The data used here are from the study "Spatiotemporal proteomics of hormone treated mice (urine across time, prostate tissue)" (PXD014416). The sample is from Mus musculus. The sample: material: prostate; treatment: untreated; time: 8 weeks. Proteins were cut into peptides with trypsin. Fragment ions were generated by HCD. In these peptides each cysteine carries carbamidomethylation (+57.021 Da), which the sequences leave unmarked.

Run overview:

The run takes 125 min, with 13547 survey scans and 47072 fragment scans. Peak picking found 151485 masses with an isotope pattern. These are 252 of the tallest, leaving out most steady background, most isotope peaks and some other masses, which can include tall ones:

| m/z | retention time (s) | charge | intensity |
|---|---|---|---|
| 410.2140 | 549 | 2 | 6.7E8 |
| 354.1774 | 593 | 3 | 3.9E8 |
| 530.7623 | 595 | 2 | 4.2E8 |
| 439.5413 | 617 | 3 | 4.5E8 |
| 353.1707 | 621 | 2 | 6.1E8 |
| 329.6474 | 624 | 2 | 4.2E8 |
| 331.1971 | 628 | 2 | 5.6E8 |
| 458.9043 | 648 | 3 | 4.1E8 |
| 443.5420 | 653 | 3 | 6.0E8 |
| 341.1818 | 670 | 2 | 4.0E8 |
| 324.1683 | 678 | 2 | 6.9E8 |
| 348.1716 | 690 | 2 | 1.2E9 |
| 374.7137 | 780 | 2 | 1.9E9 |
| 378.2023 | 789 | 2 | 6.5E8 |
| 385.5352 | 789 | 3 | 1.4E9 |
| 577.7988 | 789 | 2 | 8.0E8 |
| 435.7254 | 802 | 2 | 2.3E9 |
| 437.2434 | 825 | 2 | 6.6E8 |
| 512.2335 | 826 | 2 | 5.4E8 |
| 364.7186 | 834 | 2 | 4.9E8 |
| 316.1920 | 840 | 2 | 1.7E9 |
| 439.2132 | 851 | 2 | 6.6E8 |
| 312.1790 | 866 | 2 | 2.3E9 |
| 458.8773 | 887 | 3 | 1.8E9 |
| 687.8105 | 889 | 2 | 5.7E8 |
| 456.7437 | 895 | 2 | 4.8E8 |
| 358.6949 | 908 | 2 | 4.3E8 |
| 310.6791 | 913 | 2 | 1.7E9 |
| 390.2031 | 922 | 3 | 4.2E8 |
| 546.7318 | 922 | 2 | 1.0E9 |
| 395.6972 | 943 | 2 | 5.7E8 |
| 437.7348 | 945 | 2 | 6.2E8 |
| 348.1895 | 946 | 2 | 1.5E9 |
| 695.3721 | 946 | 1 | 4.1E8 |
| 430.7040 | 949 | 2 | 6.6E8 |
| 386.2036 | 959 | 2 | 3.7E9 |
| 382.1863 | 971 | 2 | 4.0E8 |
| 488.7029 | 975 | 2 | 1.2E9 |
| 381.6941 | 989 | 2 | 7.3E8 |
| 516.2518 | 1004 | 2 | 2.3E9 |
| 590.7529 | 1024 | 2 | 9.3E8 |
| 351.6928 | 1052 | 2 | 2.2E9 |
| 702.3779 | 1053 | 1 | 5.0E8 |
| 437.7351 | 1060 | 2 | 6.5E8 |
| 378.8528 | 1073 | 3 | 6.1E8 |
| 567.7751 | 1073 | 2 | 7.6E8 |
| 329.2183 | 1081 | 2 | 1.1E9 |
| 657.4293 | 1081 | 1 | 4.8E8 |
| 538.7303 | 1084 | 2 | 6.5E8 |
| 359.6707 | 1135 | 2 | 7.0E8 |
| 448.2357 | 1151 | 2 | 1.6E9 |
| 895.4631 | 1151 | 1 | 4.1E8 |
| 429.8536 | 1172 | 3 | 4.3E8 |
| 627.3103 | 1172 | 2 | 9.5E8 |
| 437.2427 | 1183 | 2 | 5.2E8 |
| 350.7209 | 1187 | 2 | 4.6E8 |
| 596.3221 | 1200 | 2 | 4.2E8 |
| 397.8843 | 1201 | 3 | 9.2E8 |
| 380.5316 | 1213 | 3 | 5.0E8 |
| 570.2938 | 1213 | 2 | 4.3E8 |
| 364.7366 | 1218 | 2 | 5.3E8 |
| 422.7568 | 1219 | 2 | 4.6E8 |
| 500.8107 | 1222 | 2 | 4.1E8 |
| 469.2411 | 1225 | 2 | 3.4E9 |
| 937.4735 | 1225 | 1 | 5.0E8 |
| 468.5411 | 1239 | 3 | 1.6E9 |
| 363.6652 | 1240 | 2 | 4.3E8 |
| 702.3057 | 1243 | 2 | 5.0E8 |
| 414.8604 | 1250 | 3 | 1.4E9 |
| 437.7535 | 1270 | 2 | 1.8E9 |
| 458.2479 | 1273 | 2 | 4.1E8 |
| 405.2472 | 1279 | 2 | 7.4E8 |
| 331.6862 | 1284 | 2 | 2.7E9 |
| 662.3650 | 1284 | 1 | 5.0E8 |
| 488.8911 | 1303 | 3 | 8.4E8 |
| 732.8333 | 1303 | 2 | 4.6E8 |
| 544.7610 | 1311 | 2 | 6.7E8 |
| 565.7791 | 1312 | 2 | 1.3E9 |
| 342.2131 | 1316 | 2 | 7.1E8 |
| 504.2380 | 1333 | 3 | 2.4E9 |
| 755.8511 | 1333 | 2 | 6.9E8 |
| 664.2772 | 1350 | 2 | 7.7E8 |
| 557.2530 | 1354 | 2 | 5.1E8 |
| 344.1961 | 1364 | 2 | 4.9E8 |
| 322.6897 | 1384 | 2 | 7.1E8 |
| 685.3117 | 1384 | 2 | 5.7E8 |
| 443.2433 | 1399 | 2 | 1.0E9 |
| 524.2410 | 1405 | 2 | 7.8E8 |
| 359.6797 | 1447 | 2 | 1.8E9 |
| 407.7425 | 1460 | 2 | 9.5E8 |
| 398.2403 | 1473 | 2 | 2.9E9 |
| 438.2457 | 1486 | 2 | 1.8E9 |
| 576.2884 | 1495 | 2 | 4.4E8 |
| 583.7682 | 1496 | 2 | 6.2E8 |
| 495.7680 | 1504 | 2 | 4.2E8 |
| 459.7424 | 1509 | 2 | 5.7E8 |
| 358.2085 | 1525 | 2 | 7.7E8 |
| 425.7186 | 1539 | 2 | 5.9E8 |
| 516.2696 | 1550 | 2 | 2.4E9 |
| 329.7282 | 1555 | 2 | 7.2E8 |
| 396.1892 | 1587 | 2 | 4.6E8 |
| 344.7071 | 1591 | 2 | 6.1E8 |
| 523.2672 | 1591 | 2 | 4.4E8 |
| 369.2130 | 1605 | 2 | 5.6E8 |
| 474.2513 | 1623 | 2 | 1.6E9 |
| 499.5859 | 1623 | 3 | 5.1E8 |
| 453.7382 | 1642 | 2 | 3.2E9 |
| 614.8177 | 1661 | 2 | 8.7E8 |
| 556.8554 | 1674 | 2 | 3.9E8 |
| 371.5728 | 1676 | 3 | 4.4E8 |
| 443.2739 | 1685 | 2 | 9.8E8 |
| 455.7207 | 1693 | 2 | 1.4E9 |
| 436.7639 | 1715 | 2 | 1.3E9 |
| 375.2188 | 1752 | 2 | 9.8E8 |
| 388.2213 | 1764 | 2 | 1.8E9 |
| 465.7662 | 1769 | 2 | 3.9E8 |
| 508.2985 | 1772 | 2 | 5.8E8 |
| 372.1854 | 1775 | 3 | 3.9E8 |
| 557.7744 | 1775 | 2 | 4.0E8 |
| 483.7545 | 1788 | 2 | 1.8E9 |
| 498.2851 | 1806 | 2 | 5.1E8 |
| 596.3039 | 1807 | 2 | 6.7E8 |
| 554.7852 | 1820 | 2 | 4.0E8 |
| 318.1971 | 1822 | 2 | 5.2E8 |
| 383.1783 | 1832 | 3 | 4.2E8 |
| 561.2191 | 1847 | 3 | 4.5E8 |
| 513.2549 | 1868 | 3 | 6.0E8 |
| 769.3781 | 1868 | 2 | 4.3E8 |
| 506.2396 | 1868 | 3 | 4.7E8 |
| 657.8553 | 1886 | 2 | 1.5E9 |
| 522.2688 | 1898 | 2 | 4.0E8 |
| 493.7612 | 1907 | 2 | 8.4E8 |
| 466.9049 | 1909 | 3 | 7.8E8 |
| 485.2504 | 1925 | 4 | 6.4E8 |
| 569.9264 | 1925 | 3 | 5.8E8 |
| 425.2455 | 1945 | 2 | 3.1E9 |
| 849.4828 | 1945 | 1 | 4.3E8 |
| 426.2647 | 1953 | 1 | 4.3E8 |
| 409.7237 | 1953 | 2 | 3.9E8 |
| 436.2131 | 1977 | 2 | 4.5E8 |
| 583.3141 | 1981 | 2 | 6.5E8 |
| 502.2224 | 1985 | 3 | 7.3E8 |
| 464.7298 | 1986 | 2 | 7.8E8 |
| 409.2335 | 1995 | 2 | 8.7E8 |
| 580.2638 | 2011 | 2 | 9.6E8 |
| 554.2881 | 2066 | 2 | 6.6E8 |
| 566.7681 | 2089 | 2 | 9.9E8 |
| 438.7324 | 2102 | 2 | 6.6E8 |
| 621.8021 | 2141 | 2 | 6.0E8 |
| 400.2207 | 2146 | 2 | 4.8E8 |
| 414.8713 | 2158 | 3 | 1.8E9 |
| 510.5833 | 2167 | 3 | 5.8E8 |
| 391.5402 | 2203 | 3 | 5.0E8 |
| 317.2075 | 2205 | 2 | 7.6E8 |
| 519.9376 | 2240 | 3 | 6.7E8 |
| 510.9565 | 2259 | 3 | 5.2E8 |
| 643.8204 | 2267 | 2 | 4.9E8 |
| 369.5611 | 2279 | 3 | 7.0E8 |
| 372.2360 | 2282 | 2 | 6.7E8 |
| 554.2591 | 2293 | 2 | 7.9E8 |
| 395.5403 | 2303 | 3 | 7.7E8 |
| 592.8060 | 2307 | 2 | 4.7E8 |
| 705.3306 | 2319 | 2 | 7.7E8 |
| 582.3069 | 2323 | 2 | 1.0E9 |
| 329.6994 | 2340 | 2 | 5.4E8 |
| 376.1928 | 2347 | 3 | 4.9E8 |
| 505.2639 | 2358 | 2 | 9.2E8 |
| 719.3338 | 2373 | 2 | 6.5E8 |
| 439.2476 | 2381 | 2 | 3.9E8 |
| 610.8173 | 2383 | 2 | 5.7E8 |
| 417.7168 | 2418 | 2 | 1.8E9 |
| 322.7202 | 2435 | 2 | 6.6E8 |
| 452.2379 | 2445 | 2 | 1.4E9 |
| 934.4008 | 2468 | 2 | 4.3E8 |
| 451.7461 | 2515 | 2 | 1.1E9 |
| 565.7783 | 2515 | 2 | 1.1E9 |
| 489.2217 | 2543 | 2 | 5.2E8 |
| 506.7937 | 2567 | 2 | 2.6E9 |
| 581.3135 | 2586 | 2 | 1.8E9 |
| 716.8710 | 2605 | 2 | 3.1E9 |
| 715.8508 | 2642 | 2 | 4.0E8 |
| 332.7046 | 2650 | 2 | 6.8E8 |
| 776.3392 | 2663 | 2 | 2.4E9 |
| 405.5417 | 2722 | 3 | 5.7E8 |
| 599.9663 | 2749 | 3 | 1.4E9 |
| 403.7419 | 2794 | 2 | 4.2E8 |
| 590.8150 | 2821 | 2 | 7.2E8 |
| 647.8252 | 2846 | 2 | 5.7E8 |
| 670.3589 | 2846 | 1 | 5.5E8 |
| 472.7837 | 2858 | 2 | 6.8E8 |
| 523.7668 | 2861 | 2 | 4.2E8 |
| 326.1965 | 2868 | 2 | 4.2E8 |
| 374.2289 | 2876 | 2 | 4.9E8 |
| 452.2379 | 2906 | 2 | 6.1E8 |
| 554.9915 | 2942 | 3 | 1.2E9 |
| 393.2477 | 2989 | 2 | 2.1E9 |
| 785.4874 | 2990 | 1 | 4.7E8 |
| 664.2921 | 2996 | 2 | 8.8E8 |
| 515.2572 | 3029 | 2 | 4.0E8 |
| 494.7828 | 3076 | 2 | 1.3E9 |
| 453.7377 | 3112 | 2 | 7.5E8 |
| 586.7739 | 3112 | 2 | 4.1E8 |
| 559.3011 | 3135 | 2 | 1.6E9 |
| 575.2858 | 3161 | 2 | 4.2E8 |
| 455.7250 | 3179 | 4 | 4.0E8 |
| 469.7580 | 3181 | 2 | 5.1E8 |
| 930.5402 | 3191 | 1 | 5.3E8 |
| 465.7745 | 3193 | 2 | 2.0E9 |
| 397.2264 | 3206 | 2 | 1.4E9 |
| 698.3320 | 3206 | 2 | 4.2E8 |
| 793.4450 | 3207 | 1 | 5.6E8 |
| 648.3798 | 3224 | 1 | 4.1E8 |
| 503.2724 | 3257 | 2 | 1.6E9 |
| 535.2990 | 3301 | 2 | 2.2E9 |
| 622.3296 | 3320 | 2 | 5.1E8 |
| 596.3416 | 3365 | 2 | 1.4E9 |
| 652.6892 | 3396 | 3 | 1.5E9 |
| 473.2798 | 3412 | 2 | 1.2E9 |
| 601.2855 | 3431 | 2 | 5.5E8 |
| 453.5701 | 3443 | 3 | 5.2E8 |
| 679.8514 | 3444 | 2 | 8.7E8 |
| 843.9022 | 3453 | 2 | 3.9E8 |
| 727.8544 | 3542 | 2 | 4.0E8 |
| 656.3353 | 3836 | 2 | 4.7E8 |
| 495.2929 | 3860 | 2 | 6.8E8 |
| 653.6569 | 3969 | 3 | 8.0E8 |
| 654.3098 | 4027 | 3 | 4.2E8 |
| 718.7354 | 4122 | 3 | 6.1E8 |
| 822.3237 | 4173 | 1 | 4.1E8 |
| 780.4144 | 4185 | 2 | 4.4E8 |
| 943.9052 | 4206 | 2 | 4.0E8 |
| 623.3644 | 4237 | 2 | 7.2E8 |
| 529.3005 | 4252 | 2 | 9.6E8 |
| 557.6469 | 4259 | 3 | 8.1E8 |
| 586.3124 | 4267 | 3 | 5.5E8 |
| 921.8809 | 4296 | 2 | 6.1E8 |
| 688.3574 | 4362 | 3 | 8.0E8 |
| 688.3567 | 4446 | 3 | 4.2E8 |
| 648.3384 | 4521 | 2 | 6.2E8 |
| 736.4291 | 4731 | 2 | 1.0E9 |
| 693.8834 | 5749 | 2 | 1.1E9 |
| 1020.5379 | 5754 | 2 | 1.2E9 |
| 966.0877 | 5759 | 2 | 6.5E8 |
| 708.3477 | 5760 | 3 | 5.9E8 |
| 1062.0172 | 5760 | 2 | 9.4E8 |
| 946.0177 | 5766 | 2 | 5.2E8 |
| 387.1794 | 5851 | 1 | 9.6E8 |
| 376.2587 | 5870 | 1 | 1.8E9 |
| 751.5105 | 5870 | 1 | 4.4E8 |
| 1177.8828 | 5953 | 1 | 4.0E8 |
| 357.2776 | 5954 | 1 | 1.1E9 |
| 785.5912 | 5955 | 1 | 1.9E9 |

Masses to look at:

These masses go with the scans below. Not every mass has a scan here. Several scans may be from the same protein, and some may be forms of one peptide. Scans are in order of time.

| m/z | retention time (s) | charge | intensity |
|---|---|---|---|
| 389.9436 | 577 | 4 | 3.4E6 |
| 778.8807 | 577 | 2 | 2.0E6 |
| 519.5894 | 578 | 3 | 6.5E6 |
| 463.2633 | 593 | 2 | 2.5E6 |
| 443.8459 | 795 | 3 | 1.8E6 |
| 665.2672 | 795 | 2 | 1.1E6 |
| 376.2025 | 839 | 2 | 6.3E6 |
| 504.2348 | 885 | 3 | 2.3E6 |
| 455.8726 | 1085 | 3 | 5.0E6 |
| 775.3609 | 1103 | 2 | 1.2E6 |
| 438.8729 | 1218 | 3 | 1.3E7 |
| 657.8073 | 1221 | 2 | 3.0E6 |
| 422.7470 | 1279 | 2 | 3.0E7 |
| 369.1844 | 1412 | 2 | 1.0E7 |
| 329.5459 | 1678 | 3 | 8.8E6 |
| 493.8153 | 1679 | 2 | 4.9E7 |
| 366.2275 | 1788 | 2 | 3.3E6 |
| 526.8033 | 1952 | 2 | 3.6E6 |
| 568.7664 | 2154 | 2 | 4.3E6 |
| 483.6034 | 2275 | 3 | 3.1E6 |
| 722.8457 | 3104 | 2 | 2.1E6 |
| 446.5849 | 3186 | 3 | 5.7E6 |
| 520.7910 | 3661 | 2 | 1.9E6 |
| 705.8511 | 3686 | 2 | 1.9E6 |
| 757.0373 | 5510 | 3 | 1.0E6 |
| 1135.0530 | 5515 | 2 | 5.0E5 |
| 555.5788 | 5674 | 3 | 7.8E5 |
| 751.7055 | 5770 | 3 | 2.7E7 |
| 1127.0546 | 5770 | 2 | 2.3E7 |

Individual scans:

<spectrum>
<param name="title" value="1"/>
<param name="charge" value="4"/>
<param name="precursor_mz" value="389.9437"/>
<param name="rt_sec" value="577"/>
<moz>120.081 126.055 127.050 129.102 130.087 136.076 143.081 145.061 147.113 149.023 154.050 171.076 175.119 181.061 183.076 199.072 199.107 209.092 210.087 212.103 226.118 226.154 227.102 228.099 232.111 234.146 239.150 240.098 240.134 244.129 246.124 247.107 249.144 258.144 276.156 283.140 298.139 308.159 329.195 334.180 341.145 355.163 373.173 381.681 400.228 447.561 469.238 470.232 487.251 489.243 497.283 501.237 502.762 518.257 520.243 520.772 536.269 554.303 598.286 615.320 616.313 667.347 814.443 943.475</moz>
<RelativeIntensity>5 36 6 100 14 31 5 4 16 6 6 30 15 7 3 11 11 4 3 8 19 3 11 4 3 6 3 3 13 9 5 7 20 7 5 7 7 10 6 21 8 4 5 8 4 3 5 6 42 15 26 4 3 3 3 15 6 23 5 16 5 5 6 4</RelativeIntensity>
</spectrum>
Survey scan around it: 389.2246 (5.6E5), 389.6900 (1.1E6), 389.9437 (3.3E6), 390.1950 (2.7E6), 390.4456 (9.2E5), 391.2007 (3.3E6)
Fragment ions:
y1-H2O: 129.102
y1-NH3: 130.087
y1: 147.113
b2-H2O: 199.072
y4^2: 244.129
y2-H2O: 258.144
y2: 276.156
int. PEA: 298.139
int. PNE: 341.145
y3-NH3: 373.173
y12^3: 447.561
y4-H2O: 469.238
y4: 487.251
y9^2: 520.772
y7: 814.443
y8: 943.475
Plausible peptides: {"ESGDKPEAQKPNEK": 0.99}
From: Hypoxia up-regulated protein 1 (Hyou1, Q9JKR6)

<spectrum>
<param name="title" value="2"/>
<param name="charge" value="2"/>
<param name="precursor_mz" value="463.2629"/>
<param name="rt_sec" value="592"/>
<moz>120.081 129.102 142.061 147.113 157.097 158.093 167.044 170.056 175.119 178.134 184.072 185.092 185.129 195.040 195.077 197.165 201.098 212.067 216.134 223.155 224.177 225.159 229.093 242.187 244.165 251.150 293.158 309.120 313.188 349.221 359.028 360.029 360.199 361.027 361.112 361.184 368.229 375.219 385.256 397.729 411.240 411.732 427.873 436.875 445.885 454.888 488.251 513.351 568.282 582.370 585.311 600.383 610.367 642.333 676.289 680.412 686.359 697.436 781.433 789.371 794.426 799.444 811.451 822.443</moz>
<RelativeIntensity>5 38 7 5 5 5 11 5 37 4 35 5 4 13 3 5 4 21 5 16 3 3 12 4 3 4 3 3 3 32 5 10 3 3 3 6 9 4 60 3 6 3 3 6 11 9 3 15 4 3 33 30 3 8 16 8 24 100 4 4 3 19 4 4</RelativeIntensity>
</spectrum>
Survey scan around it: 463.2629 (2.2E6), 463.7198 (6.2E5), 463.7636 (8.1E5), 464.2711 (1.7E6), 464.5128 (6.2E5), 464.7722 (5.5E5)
Fragment ions:
int. PS-CO: 157.097
y1-NH3: 158.093
y1: 175.119
int. PS: 185.092
a2: 201.098
b2-NH3: 212.067
int. SK: 216.134
b2: 229.093
b3-NH3: 309.120
int. PSK: 313.188
y6^2: 349.221
y3-NH3: 368.229
y3: 385.256
y7-NH3^2: 397.729
y4: 513.351
y5-H2O: 582.370
y5: 600.383
y6-NH3: 680.412
y6: 697.436
Plausible peptides: {"NNPSKPLR": 0.99}
From: WD repeat-containing protein 1 (Wdr1, O88342)

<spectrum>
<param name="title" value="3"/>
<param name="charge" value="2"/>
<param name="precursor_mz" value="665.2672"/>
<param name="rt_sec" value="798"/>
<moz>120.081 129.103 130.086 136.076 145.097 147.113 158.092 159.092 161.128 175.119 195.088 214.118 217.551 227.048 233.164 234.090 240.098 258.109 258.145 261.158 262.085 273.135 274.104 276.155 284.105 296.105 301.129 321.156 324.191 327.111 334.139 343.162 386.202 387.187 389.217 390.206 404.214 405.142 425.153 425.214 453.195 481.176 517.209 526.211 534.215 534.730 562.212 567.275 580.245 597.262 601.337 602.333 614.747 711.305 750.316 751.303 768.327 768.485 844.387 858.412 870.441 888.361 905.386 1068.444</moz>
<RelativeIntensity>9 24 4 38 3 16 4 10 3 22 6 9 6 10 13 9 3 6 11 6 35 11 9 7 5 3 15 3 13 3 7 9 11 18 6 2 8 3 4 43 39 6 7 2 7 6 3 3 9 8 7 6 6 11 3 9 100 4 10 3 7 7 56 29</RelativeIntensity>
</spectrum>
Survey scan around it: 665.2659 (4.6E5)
Fragment ions:
Imm-Y: 136.076
y1-NH3: 158.092
y1: 175.119
int. HG: 195.088
a2: 234.090
b2: 262.085
int. YH-CO: 273.135
int. YH: 301.129
y2-NH3: 321.156
b3: 425.153
y3: 425.214
y8^2: 453.195
y9-NH3^2: 526.211
a4: 534.215
y9^2: 534.730
b4: 562.212
y5: 597.262
y10^2: 614.747
y6: 711.305
y7-H2O: 750.316
y7-NH3: 751.303
y7: 768.327
y8-NH3: 888.361
y8: 905.386
y9: 1068.444
Plausible peptides: {"TCYHGNGDSYR": 0.99}
From: Urokinase-type plasminogen activator (Plau, P06869)

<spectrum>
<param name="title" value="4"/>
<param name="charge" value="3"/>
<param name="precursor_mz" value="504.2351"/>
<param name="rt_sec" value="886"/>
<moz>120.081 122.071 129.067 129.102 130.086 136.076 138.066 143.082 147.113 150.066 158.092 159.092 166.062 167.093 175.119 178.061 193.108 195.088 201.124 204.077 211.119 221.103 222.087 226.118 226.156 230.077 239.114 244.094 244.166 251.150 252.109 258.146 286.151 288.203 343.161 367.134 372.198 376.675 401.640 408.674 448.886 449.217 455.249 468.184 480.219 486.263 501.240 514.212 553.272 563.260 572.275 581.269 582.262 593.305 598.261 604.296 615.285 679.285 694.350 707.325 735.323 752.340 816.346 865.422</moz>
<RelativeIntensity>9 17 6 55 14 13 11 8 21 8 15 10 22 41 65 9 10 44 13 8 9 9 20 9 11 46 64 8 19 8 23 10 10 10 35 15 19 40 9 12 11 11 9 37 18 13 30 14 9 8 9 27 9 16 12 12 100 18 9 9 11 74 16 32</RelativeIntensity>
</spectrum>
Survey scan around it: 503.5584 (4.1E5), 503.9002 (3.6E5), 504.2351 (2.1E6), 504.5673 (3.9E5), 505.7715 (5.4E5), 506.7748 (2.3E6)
Fragment ions: none
Plausible peptides: unknown

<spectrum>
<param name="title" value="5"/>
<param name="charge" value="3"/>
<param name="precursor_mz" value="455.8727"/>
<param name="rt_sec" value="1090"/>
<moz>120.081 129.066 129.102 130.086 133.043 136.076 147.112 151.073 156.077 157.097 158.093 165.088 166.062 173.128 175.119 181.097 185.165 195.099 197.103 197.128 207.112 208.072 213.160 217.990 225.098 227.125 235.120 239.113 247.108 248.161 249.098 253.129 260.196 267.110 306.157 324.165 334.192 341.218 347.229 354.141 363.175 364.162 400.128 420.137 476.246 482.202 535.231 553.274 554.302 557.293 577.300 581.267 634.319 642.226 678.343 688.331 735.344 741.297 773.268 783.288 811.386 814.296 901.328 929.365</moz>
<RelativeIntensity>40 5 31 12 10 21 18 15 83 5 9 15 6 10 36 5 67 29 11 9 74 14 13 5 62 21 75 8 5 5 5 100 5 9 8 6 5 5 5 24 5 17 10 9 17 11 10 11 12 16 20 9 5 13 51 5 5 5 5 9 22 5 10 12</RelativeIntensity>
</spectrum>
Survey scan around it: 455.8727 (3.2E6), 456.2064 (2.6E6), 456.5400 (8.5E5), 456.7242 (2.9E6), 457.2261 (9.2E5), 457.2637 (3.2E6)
Fragment ions:
Imm-C(cam): 133.043
y1: 156.077
a2: 185.165
b2: 213.160
y2-H2O: 235.120
y2: 253.129
int. VSH-H2O: 306.157
int. VSH: 324.165
int. SHE: 354.141
y3-H2O: 363.175
y3-NH3: 364.162
int. QCM: 420.137
int. SHEQ: 482.202
y6-NH3: 783.288
y7: 929.365
Plausible peptides: {"LVSHEQCMQPH": 0.75, "other": 0.25}
From: Urokinase-type plasminogen activator (Plau, P06869), if the peptide is right

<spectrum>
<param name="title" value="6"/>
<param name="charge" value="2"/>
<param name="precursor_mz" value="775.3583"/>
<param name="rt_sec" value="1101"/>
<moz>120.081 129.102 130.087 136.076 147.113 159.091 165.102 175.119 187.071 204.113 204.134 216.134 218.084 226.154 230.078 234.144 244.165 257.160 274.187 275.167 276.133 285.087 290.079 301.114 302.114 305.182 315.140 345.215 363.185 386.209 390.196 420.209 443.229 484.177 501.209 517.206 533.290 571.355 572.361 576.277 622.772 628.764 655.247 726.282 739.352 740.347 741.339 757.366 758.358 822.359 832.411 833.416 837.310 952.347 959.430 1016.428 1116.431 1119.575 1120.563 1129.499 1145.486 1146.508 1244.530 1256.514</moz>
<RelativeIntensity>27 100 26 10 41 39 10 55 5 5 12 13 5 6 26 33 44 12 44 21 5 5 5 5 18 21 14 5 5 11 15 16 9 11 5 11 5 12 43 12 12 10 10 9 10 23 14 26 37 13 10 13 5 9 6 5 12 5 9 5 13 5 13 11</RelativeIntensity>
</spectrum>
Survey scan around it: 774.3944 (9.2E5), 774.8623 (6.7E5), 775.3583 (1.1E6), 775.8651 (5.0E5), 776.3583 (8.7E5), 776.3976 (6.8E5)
Fragment ions:
Imm-F: 120.081
y1-H2O: 129.102
y1-NH3: 130.087
y1: 147.113
y2-H2O: 216.134
y2: 234.144
y3: 305.182
y4: 420.209
y5: 533.290
b10^2: 622.772
y11-NH3^2: 628.764
y7: 822.359
y8: 959.430
b8: 1016.428
b9: 1129.499
y10: 1145.486
b10: 1244.530
y11-NH3: 1256.514
Plausible peptides: {"KFQGEHCEIDASK as its M+1 isotope": 0.99}
From: Urokinase-type plasminogen activator (Plau, P06869)

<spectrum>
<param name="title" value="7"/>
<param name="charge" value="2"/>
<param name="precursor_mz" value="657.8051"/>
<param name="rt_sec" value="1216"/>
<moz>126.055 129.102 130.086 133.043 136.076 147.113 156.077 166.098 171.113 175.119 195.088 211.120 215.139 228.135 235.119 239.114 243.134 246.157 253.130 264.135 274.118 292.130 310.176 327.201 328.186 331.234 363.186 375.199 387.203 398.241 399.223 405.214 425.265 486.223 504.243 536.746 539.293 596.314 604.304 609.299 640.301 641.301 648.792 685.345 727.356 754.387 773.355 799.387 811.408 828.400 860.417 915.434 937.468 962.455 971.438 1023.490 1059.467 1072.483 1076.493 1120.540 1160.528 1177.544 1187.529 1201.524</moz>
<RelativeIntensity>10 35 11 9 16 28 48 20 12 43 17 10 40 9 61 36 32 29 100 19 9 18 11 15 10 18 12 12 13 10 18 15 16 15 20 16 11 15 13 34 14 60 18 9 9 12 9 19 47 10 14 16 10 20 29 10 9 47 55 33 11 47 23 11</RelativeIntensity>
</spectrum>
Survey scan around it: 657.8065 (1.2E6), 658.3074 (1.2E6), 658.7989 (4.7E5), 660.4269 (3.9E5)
Fragment ions:
Imm-Y: 136.076
y1: 175.119
a2: 211.120
b2: 239.114
y3: 425.265
precursor-H2O^2: 648.792
y5: 685.345
y6: 799.387
y7: 962.455
y8-NH3: 1059.467
y8: 1076.493
y9-NH3: 1160.528
y9: 1177.544
Plausible peptides: {"HTNYNMEHIR": 0.99}
From: Alpha-actinin-1 (Actn1, Q7TPR4)

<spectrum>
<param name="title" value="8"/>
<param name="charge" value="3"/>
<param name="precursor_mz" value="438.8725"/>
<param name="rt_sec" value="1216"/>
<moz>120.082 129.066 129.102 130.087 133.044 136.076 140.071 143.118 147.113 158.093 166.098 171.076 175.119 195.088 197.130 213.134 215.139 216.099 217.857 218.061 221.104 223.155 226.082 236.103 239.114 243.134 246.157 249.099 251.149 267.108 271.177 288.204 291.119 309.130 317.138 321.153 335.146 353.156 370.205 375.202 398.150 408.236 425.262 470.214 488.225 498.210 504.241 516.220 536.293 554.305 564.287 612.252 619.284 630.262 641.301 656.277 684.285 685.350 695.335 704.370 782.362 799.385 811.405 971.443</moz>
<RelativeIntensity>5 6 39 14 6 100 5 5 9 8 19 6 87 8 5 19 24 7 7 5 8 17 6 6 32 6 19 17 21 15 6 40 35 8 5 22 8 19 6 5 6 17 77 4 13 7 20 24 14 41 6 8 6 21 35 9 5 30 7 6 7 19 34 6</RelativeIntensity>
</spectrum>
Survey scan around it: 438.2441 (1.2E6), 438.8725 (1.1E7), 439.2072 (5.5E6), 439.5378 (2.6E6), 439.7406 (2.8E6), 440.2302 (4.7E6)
Same neutral mass as scan 7, at another charge and at about the same time. The peaks in common include scan 7's b2, y1, y3, y5 and y6.
Fragment ions:
Imm-Y: 136.076
y1-NH3: 158.093
y1: 175.119
y3^2: 213.134
int. TN: 216.099
b2-H2O: 221.104
int. HI-CO: 223.155
b2: 239.114
int. EH-H2O: 249.099
int. HI: 251.149
int. EH: 267.108
y2-NH3: 271.177
y2: 288.204
b3-H2O: 335.146
b3: 353.156
int. MEH: 398.150
y3-NH3: 408.236
y3: 425.262
a4: 488.225
b4-H2O: 498.210
b4: 516.220
y4-H2O: 536.293
y4: 554.305
b5-H2O: 612.252
b5: 630.262
y5: 685.350
y6-NH3: 782.362
y6: 799.385
Plausible peptides: {"HTNYNMEHIR": 0.99}
From: Alpha-actinin-1 (Actn1, Q7TPR4)

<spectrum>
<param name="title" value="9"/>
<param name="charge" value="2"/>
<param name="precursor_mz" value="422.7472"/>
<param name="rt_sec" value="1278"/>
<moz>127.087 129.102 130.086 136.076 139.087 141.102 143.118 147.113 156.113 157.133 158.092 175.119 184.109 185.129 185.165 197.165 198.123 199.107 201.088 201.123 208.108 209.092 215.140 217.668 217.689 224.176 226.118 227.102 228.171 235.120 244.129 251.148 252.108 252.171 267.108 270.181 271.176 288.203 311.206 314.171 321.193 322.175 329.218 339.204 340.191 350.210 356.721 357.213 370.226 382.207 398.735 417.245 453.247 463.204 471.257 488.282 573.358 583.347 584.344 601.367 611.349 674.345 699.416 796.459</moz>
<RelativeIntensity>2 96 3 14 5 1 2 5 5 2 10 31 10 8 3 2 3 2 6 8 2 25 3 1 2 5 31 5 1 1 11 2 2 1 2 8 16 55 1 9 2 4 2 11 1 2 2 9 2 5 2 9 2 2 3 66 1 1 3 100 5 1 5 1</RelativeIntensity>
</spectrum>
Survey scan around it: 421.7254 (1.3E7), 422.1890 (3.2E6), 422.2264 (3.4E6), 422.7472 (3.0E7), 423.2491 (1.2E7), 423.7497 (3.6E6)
Fragment ions:
int. LA-CO: 157.133
y1-NH3: 158.092
y1: 175.119
int. LA: 185.129
int. AE: 201.088
b2-H2O: 226.118
b2-NH3: 227.102
b2: 244.129
y2-NH3: 271.176
y2: 288.203
int. LAE: 314.171
a3: 329.218
b3-H2O: 339.204
b3-NH3: 340.191
y6-NH3^2: 356.721
b3: 357.213
y3: 417.245
y4-NH3: 471.257
y4: 488.282
y5-NH3: 584.344
y5: 601.367
Plausible peptides: {"DKLAELR": 0.99}
From: Hypoxia up-regulated protein 1 (Hyou1, Q9JKR6)

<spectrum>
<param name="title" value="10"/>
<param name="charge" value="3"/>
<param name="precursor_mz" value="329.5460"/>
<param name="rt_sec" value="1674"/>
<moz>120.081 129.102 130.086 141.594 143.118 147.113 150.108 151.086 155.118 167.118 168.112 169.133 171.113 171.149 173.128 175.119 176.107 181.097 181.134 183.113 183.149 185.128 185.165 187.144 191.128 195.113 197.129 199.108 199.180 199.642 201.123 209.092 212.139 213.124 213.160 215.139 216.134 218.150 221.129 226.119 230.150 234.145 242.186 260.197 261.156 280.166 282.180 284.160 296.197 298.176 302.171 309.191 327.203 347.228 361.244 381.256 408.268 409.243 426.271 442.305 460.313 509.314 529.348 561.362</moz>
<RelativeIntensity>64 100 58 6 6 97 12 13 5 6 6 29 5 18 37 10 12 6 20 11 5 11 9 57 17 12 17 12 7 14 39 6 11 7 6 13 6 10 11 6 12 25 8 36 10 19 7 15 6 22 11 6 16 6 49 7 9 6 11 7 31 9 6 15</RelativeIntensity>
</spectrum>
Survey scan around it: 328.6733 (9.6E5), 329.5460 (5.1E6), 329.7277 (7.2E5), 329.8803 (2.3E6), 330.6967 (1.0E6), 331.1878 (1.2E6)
Fragment ions:
y1-H2O: 129.102
y1-NH3: 130.086
y1: 147.113
b2-H2O: 212.139
b2-NH3: 213.124
b2: 230.150
y2-H2O: 242.186
y2: 260.197
int. TPV-H2O: 280.166
int. TVT-H2O: 284.160
int. TPV: 298.176
int. TVT: 302.171
b3-H2O: 309.191
b3: 327.203
y3: 361.244
b4-NH3: 409.243
b4: 426.271
y4-H2O: 442.305
y4: 460.313
b5-H2O: 509.314
y5: 561.362
Plausible peptides: {"KTPVTVTLK": 0.99}
From: Hypoxia up-regulated protein 1 (Hyou1, Q9JKR6)

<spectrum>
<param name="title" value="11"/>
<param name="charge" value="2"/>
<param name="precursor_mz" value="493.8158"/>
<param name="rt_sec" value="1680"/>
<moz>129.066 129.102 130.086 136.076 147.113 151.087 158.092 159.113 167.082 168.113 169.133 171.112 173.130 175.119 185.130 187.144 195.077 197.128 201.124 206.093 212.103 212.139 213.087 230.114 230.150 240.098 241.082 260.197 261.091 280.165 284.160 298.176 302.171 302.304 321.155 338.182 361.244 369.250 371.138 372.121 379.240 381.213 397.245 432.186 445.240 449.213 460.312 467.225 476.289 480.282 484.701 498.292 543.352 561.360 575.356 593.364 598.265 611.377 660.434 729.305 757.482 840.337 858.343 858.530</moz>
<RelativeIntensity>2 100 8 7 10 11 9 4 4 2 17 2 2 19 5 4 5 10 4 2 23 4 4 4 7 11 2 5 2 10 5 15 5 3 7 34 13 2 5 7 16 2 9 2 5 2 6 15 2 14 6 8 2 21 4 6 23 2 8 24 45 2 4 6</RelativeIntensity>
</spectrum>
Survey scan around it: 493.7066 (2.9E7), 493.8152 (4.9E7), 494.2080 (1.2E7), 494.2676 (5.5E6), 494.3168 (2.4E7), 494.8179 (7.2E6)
The same neutral mass as scan 10, in a different charge state and at about the same time. Recurring here: that scan's b2, y1, y2, y3, y4 and y5.
Fragment ions:
y1-H2O: 129.102
y1-NH3: 130.086
y1: 147.113
b2-H2O: 212.139
b2: 230.150
y2: 260.197
int. TPV-H2O: 280.165
int. TVT-H2O: 284.160
int. TPV: 298.176
int. TVT: 302.171
y3: 361.244
y7^2: 379.240
int. PVTV: 397.245
y4: 460.312
int. PVTVT: 498.292
y5-H2O: 543.352
y5: 561.360
int. PVTVTL: 611.377
y6: 660.434
y7: 757.482
y8: 858.530
Plausible peptides: {"KTPVTVTLK": 0.99}
From: Hypoxia up-regulated protein 1 (Hyou1, Q9JKR6)
Probable second peptide in the scan: QEMMEYR/2 at m/z 493.71, with y1 175.119, y2 338.182, y3 467.225, y4 598.265, y5 729.305, y6 858.343

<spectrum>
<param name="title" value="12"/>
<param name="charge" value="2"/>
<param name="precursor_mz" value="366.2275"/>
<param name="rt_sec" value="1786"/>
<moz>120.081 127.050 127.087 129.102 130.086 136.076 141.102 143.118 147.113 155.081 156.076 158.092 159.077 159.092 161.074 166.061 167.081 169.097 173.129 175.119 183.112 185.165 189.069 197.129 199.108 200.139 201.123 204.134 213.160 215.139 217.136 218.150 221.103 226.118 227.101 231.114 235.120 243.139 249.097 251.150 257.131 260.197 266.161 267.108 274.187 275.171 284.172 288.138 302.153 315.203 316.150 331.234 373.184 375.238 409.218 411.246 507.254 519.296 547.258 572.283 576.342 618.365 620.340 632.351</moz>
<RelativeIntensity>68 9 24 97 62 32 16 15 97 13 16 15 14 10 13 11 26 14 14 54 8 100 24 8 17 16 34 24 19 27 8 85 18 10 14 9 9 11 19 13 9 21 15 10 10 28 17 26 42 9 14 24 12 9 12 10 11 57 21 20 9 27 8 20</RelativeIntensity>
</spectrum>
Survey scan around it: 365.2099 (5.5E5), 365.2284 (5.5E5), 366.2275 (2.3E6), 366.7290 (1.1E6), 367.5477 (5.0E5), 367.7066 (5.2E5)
Fragment ions:
y1-H2O: 129.102
y1-NH3: 130.086
y1: 147.113
a2: 185.165
y2-H2O: 200.139
y2-NH3: 201.123
b2: 213.160
y2: 218.150
int. VGM: 288.138
int. GMI: 302.153
y3: 331.234
y5: 519.296
y6: 618.365
Plausible peptides: {"IVGMIAK": 0.98}
From: AP-3 complex subunit beta-1 (Ap3b1, Q9Z1T1)

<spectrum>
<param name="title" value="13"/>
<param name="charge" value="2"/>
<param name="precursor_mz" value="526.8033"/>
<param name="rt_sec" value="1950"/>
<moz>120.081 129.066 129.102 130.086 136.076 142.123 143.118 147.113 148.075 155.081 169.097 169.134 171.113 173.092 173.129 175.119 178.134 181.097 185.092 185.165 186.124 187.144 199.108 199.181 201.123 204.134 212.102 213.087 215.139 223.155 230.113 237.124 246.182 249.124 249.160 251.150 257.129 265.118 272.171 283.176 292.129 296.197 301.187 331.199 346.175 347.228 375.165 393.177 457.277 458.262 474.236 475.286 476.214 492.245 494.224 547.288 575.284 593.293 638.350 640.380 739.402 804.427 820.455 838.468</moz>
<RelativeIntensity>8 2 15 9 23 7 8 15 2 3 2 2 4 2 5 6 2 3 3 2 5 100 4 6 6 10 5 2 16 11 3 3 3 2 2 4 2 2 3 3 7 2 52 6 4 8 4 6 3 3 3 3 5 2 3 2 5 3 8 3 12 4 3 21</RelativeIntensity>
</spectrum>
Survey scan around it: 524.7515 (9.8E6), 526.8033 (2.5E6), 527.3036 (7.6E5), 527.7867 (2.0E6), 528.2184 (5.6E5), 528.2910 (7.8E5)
Fragment ions:
y1-H2O: 129.102
y1-NH3: 130.086
Imm-Y: 136.076
y1: 147.113
int. VT-CO: 173.129
a2: 187.144
int. VT: 201.123
int. QT-H2O: 212.102
b2: 215.139
int. QT: 230.113
int. TY-CO: 237.124
y2: 246.182
int. TY: 265.118
int. YQ: 292.129
b3-H2O: 296.197
y3: 347.228
int. TYQ-H2O: 375.165
int. TYQ: 393.177
y4-H2O: 457.277
y4-NH3: 458.262
y4: 475.286
int. VTYQ: 492.245
int. TYQT: 494.224
y5: 638.350
y6: 739.402
y7-H2O: 820.455
y7: 838.468
Plausible peptides: {"TIVTYQTVK": 0.99}
From: Hypoxia up-regulated protein 1 (Hyou1, Q9JKR6)

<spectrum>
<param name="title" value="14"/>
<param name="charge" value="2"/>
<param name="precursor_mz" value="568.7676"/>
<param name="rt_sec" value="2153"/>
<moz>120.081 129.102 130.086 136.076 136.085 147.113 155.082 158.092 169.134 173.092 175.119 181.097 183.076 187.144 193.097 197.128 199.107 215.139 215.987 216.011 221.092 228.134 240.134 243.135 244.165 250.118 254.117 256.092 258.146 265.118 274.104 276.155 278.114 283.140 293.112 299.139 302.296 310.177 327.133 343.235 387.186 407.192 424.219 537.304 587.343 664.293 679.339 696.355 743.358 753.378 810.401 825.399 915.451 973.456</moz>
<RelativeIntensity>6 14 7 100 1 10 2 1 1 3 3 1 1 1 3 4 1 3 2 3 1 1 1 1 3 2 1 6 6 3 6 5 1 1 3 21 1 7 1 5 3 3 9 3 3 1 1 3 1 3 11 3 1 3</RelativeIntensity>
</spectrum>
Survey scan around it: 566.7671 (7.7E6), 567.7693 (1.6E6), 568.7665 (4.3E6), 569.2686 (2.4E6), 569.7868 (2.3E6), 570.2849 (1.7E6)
Fragment ions:
y1-H2O: 129.102
y1-NH3: 130.086
Imm-Y: 136.076
y1: 147.113
int. YG-CO: 193.097
int. EI-CO: 215.139
int. YG: 221.092
int. IN: 228.134
int. EI: 243.135
int. NY-CO: 250.118
int. GSE-H2O: 256.092
int. GSE: 274.104
int. NY: 278.114
a2: 299.139
y2: 310.177
b2: 327.133
int. GSEI: 387.186
y3-NH3: 407.192
y3: 424.219
y4: 537.304
y6: 753.378
y7: 810.401
y8: 973.456
Plausible peptides: {"YYGSEINYK": 0.99}
From: Urokinase-type plasminogen activator (Plau, P06869)

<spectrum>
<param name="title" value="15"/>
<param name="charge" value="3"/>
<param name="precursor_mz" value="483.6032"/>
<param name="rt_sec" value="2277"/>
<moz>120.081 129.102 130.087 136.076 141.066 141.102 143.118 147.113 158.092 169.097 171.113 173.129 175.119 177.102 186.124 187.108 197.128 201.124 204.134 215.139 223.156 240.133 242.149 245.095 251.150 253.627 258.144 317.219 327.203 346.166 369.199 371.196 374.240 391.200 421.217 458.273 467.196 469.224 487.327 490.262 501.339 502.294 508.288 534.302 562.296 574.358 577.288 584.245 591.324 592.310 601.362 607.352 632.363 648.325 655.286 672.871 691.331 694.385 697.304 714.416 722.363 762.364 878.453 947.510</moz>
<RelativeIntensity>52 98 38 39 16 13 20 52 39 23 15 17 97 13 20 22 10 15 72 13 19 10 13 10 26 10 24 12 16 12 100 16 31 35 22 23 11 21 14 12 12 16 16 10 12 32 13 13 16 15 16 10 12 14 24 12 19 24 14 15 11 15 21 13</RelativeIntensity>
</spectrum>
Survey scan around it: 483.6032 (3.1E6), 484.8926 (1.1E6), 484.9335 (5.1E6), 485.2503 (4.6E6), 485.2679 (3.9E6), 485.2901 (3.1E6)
Fragment ions:
y1-H2O: 129.102
y1-NH3: 130.087
y1: 147.113
a2: 158.092
y2-H2O: 186.124
y2-NH3: 187.108
y2: 204.134
int. SLG-H2O: 240.133
int. SLG: 258.144
y3: 317.219
b6^2: 346.166
y4: 374.240
y5: 487.327
y6: 574.358
y12^2: 632.363
b6: 691.331
b7: 762.364
Plausible peptides: {"NAHRPDAISLGLGK": 0.99}
From: Urokinase-type plasminogen activator (Plau, P06869)

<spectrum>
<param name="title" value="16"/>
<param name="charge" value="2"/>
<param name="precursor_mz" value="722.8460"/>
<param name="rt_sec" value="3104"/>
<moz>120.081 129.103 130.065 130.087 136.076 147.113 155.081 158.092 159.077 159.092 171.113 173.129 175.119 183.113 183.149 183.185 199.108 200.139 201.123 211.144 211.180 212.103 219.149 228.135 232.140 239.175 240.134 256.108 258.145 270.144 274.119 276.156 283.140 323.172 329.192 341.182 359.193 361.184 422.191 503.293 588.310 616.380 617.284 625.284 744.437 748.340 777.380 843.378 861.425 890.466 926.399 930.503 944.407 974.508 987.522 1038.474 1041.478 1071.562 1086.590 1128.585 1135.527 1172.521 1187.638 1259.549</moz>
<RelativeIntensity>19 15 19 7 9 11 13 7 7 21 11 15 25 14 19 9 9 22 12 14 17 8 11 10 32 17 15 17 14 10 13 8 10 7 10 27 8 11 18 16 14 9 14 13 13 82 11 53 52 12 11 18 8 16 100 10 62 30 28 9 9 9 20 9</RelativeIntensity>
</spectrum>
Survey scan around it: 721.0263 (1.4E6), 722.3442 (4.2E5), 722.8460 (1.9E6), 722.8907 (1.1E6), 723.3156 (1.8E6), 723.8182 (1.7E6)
Fragment ions:
y1-NH3: 158.092
y1: 175.119
int. GGP: 212.103
y2: 232.140
y3: 361.184
y5: 588.310
y6: 748.340
y7: 861.425
y8: 974.508
y9: 1071.562
y10: 1128.585
Plausible peptides: {"GDSGGPLICNIEGR": 0.99}
From: Urokinase-type plasminogen activator (Plau, P06869)

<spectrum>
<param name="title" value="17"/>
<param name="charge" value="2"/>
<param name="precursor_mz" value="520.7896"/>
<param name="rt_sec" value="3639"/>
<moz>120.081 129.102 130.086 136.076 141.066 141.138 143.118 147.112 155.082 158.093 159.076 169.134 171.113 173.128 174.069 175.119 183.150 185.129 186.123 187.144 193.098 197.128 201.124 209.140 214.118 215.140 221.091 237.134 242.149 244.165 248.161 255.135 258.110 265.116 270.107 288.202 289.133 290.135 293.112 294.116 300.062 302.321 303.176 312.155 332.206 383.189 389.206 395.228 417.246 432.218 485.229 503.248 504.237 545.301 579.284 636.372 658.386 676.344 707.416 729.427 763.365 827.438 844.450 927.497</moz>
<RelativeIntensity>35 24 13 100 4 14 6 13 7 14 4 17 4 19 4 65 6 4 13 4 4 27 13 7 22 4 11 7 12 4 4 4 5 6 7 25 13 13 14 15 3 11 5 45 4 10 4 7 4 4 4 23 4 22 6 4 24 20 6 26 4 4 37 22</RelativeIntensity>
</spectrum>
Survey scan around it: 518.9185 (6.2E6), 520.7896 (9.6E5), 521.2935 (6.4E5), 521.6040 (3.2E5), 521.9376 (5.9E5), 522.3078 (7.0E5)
Fragment ions:
y1-NH3: 158.093
y1: 175.119
y2: 303.176
b3: 312.155
b4: 383.189
y3: 432.218
y4: 545.301
y5: 658.386
y6: 729.427
Plausible peptides: {"(pyro)-QSLALIEQR": 0.99}
From: Sodium channel protein type 9 subunit alpha (Scn9a, Q62205)

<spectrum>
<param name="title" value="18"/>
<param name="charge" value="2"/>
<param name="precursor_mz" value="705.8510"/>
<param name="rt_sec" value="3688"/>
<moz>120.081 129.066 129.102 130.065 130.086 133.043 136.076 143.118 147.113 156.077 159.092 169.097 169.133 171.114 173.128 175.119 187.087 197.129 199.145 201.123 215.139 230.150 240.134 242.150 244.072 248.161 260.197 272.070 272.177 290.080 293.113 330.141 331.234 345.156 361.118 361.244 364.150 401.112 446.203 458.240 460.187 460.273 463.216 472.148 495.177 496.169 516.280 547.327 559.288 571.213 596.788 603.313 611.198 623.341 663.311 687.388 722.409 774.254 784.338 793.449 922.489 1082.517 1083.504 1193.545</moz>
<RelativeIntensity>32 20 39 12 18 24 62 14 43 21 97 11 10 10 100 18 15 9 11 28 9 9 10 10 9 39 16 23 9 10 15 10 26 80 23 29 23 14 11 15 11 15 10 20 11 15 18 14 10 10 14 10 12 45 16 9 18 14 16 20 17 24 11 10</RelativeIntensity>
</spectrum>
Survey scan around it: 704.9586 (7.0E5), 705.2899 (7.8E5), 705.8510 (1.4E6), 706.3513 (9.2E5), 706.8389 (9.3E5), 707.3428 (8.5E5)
Fragment ions:
y1-H2O: 129.102
y1-NH3: 130.086
Imm-C(cam): 133.043
Imm-Y: 136.076
y1: 147.113
a2: 173.128
b2: 201.123
y2: 260.197
y3: 331.234
int. CEA: 361.118
int. YEA: 364.150
int. CEAV: 460.187
y4: 460.273
int. EAVY: 463.216
y10-H2O^2: 596.788
y5: 623.341
y6: 722.409
y7: 793.449
y8: 922.489
y9: 1082.517
y10-NH3: 1193.545
Plausible peptides: {"SLQCEAVYEALK": 0.99}
From: Integrin alpha-5 (Itga5, P11688)

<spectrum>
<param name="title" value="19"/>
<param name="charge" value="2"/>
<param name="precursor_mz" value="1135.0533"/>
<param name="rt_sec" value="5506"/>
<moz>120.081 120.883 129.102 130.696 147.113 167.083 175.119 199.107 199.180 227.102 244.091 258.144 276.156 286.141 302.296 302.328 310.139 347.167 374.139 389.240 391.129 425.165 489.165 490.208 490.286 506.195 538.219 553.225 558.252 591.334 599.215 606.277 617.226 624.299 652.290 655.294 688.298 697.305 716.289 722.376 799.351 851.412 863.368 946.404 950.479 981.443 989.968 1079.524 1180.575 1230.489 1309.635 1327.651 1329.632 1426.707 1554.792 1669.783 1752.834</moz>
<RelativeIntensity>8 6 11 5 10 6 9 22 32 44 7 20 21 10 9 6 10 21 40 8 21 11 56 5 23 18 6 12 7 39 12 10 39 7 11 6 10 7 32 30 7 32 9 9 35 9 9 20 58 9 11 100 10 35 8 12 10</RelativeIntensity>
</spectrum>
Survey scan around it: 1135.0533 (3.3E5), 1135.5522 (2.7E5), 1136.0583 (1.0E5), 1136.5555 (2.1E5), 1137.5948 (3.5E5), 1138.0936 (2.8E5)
Fragment ions:
Imm-F: 120.081
y1-H2O: 129.102
y1: 147.113
int. PE-CO: 199.107
a2: 199.180
int. PE: 227.102
int. DQ: 244.091
y2-H2O: 258.144
y2: 276.156
int. PEM(ox): 374.139
y3: 389.240
int. M(ox)DQ: 391.129
int. PEM(ox)D: 489.165
y4: 490.286
y5: 591.334
int. PEM(ox)DQ: 617.226
int. PEM(ox)DQV: 716.289
y6: 722.376
y7: 851.412
y8: 950.479
y9: 1079.524
y10: 1180.575
y11-H2O: 1309.635
y11: 1327.651
y12: 1426.707
y13: 1554.792
y14: 1669.783
y15-CH4SO: 1752.834
Plausible peptides: {"LIPEM(ox)DQVFTEVEMTTLEK": 0.99}
From: Hypoxia up-regulated protein 1 (Hyou1, Q9JKR6)

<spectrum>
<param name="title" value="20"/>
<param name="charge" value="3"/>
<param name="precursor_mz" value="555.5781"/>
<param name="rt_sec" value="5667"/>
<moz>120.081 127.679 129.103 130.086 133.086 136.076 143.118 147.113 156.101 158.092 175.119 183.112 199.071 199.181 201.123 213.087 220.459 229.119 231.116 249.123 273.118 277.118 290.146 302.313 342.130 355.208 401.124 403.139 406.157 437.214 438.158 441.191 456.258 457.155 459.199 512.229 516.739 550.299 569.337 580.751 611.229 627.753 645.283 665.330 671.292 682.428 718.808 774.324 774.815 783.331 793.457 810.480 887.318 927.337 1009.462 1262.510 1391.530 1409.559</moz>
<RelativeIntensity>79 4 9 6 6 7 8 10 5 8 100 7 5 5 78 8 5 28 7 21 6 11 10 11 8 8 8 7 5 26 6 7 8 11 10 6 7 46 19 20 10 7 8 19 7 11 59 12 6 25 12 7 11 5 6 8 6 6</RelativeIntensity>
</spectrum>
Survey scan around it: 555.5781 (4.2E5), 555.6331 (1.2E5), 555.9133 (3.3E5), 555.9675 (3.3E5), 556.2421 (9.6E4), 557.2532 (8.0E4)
Fragment ions:
Imm-F: 120.081
y1-NH3: 158.092
y1: 175.119
a2: 201.123
b2: 229.119
int. EF-CO: 249.123
y2-NH3: 273.118
int. EF: 277.118
y2: 290.146
y3: 437.214
y4: 550.299
y9^2: 580.751
y10^2: 645.283
y5: 665.330
y11^2: 718.808
y12-H2O^2: 774.324
y12-NH3^2: 774.815
y12^2: 783.331
y8: 1009.462
Plausible peptides: {"VEFEELCADLFDR + a sodium ion in place of a proton (+21.982 Da) (site open)": 0.90}
From: Hypoxia up-regulated protein 1 (Hyou1, Q9JKR6)

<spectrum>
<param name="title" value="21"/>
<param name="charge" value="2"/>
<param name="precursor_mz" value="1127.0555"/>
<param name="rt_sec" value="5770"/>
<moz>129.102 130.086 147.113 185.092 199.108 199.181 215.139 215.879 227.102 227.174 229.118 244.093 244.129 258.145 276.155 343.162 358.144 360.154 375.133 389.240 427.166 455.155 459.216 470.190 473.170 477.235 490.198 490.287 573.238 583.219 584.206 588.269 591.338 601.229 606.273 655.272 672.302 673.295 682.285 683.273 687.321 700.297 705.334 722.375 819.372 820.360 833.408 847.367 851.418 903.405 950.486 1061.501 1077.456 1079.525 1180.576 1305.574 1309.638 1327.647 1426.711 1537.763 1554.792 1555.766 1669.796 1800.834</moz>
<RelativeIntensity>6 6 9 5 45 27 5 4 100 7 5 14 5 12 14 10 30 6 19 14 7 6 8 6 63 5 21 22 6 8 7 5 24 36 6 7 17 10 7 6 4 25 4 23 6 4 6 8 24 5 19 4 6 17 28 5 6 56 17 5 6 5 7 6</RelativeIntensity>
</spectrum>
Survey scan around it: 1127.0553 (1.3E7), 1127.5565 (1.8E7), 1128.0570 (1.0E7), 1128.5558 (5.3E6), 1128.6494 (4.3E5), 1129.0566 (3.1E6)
Relative to scan 19, the neutral mass is about 16.00 Da lighter. Recurring here: scan 19's y6, y7, y8, y9, y10, y11, y12 and y14.
Fragment ions:
y1-H2O: 129.102
y1-NH3: 130.086
y1: 147.113
a2: 199.181
b2: 227.174
y2-H2O: 258.145
y2: 276.155
int. DQV: 343.162
int. PEM: 358.144
int. MDQ: 375.133
y3: 389.240
int. PEMD: 473.170
int. VFTE: 477.235
y4: 490.287
y5: 591.338
int. PEMDQ: 601.229
int. PEMDQV: 700.297
y6: 722.375
y7-H2O: 833.408
y7: 851.418
y8: 950.486
y9: 1079.525
y10: 1180.576
y11-H2O: 1309.638
y11: 1327.647
y12: 1426.711
y14: 1669.796
y15: 1800.834
Plausible peptides: {"LIPEMDQVFTEVEMTTLEK": 0.99}
From: Hypoxia up-regulated protein 1 (Hyou1, Q9JKR6)

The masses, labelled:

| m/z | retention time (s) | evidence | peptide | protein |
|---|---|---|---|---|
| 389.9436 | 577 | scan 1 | ESGDKPEAQKPNEK | Hyou1 |
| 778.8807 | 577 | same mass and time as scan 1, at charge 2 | ESGDKPEAQKPNEK | Hyou1 |
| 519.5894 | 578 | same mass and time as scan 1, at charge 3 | ESGDKPEAQKPNEK | Hyou1 |
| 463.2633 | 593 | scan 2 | NNPSKPLR | Wdr1 |
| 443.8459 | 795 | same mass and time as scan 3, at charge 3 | TCYHGNGDSYR | Plau |
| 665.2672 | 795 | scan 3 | TCYHGNGDSYR | Plau |
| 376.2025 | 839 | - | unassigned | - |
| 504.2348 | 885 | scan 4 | unassigned | - |
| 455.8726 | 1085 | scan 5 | LVSHEQCMQPH (uncertain) | Plau, if the peptide is right |
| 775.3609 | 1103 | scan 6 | KFQGEHCEIDASK as its M+1 isotope | Plau |
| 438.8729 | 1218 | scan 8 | HTNYNMEHIR | Actn1 |
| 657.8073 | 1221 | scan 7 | HTNYNMEHIR | Actn1 |
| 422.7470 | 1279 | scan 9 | DKLAELR | Hyou1 |
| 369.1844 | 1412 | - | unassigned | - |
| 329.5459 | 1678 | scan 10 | KTPVTVTLK | Hyou1 |
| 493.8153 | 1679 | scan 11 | KTPVTVTLK | Hyou1 |
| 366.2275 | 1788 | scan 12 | IVGMIAK | Ap3b1 |
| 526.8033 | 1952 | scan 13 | TIVTYQTVK | Hyou1 |
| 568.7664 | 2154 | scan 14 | YYGSEINYK | Plau |
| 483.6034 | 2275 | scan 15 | NAHRPDAISLGLGK | Plau |
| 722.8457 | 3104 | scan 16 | GDSGGPLICNIEGR | Plau |
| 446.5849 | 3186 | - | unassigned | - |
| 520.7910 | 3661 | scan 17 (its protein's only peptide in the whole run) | (pyro)-QSLALIEQR | Scn9a (rests on one peptide) |
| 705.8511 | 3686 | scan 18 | SLQCEAVYEALK | Itga5 |
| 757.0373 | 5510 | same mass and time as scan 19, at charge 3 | LIPEM(ox)DQVFTEVEMTTLEK | Hyou1 |
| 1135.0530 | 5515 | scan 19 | LIPEM(ox)DQVFTEVEMTTLEK | Hyou1 |
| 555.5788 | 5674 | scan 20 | VEFEELCADLFDR plus a sodium ion in place of a proton (+21.982 Da), site not determined | Hyou1 |
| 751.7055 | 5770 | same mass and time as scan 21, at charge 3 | LIPEMDQVFTEVEMTTLEK | Hyou1 |
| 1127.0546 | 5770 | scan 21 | LIPEMDQVFTEVEMTTLEK | Hyou1 |

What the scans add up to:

- Scans 1, 9, 10, 11, 13, 19, 20 and 21: 6 peptides of Hypoxia up-regulated protein 1 (Hyou1, Q9JKR6). These scans cover residues 67-75, 241-249, 346-358, 656-669, 796-802 and 841-859 of its 999 residues.
- Scans 3, 6, 14, 15 and 16: 5 peptides of Urokinase-type plasminogen activator (Plau, P06869). These scans cover residues 57-80, 106-119, 352-360 and 376-389 of its 433 residues. Scan 5 may belong here too.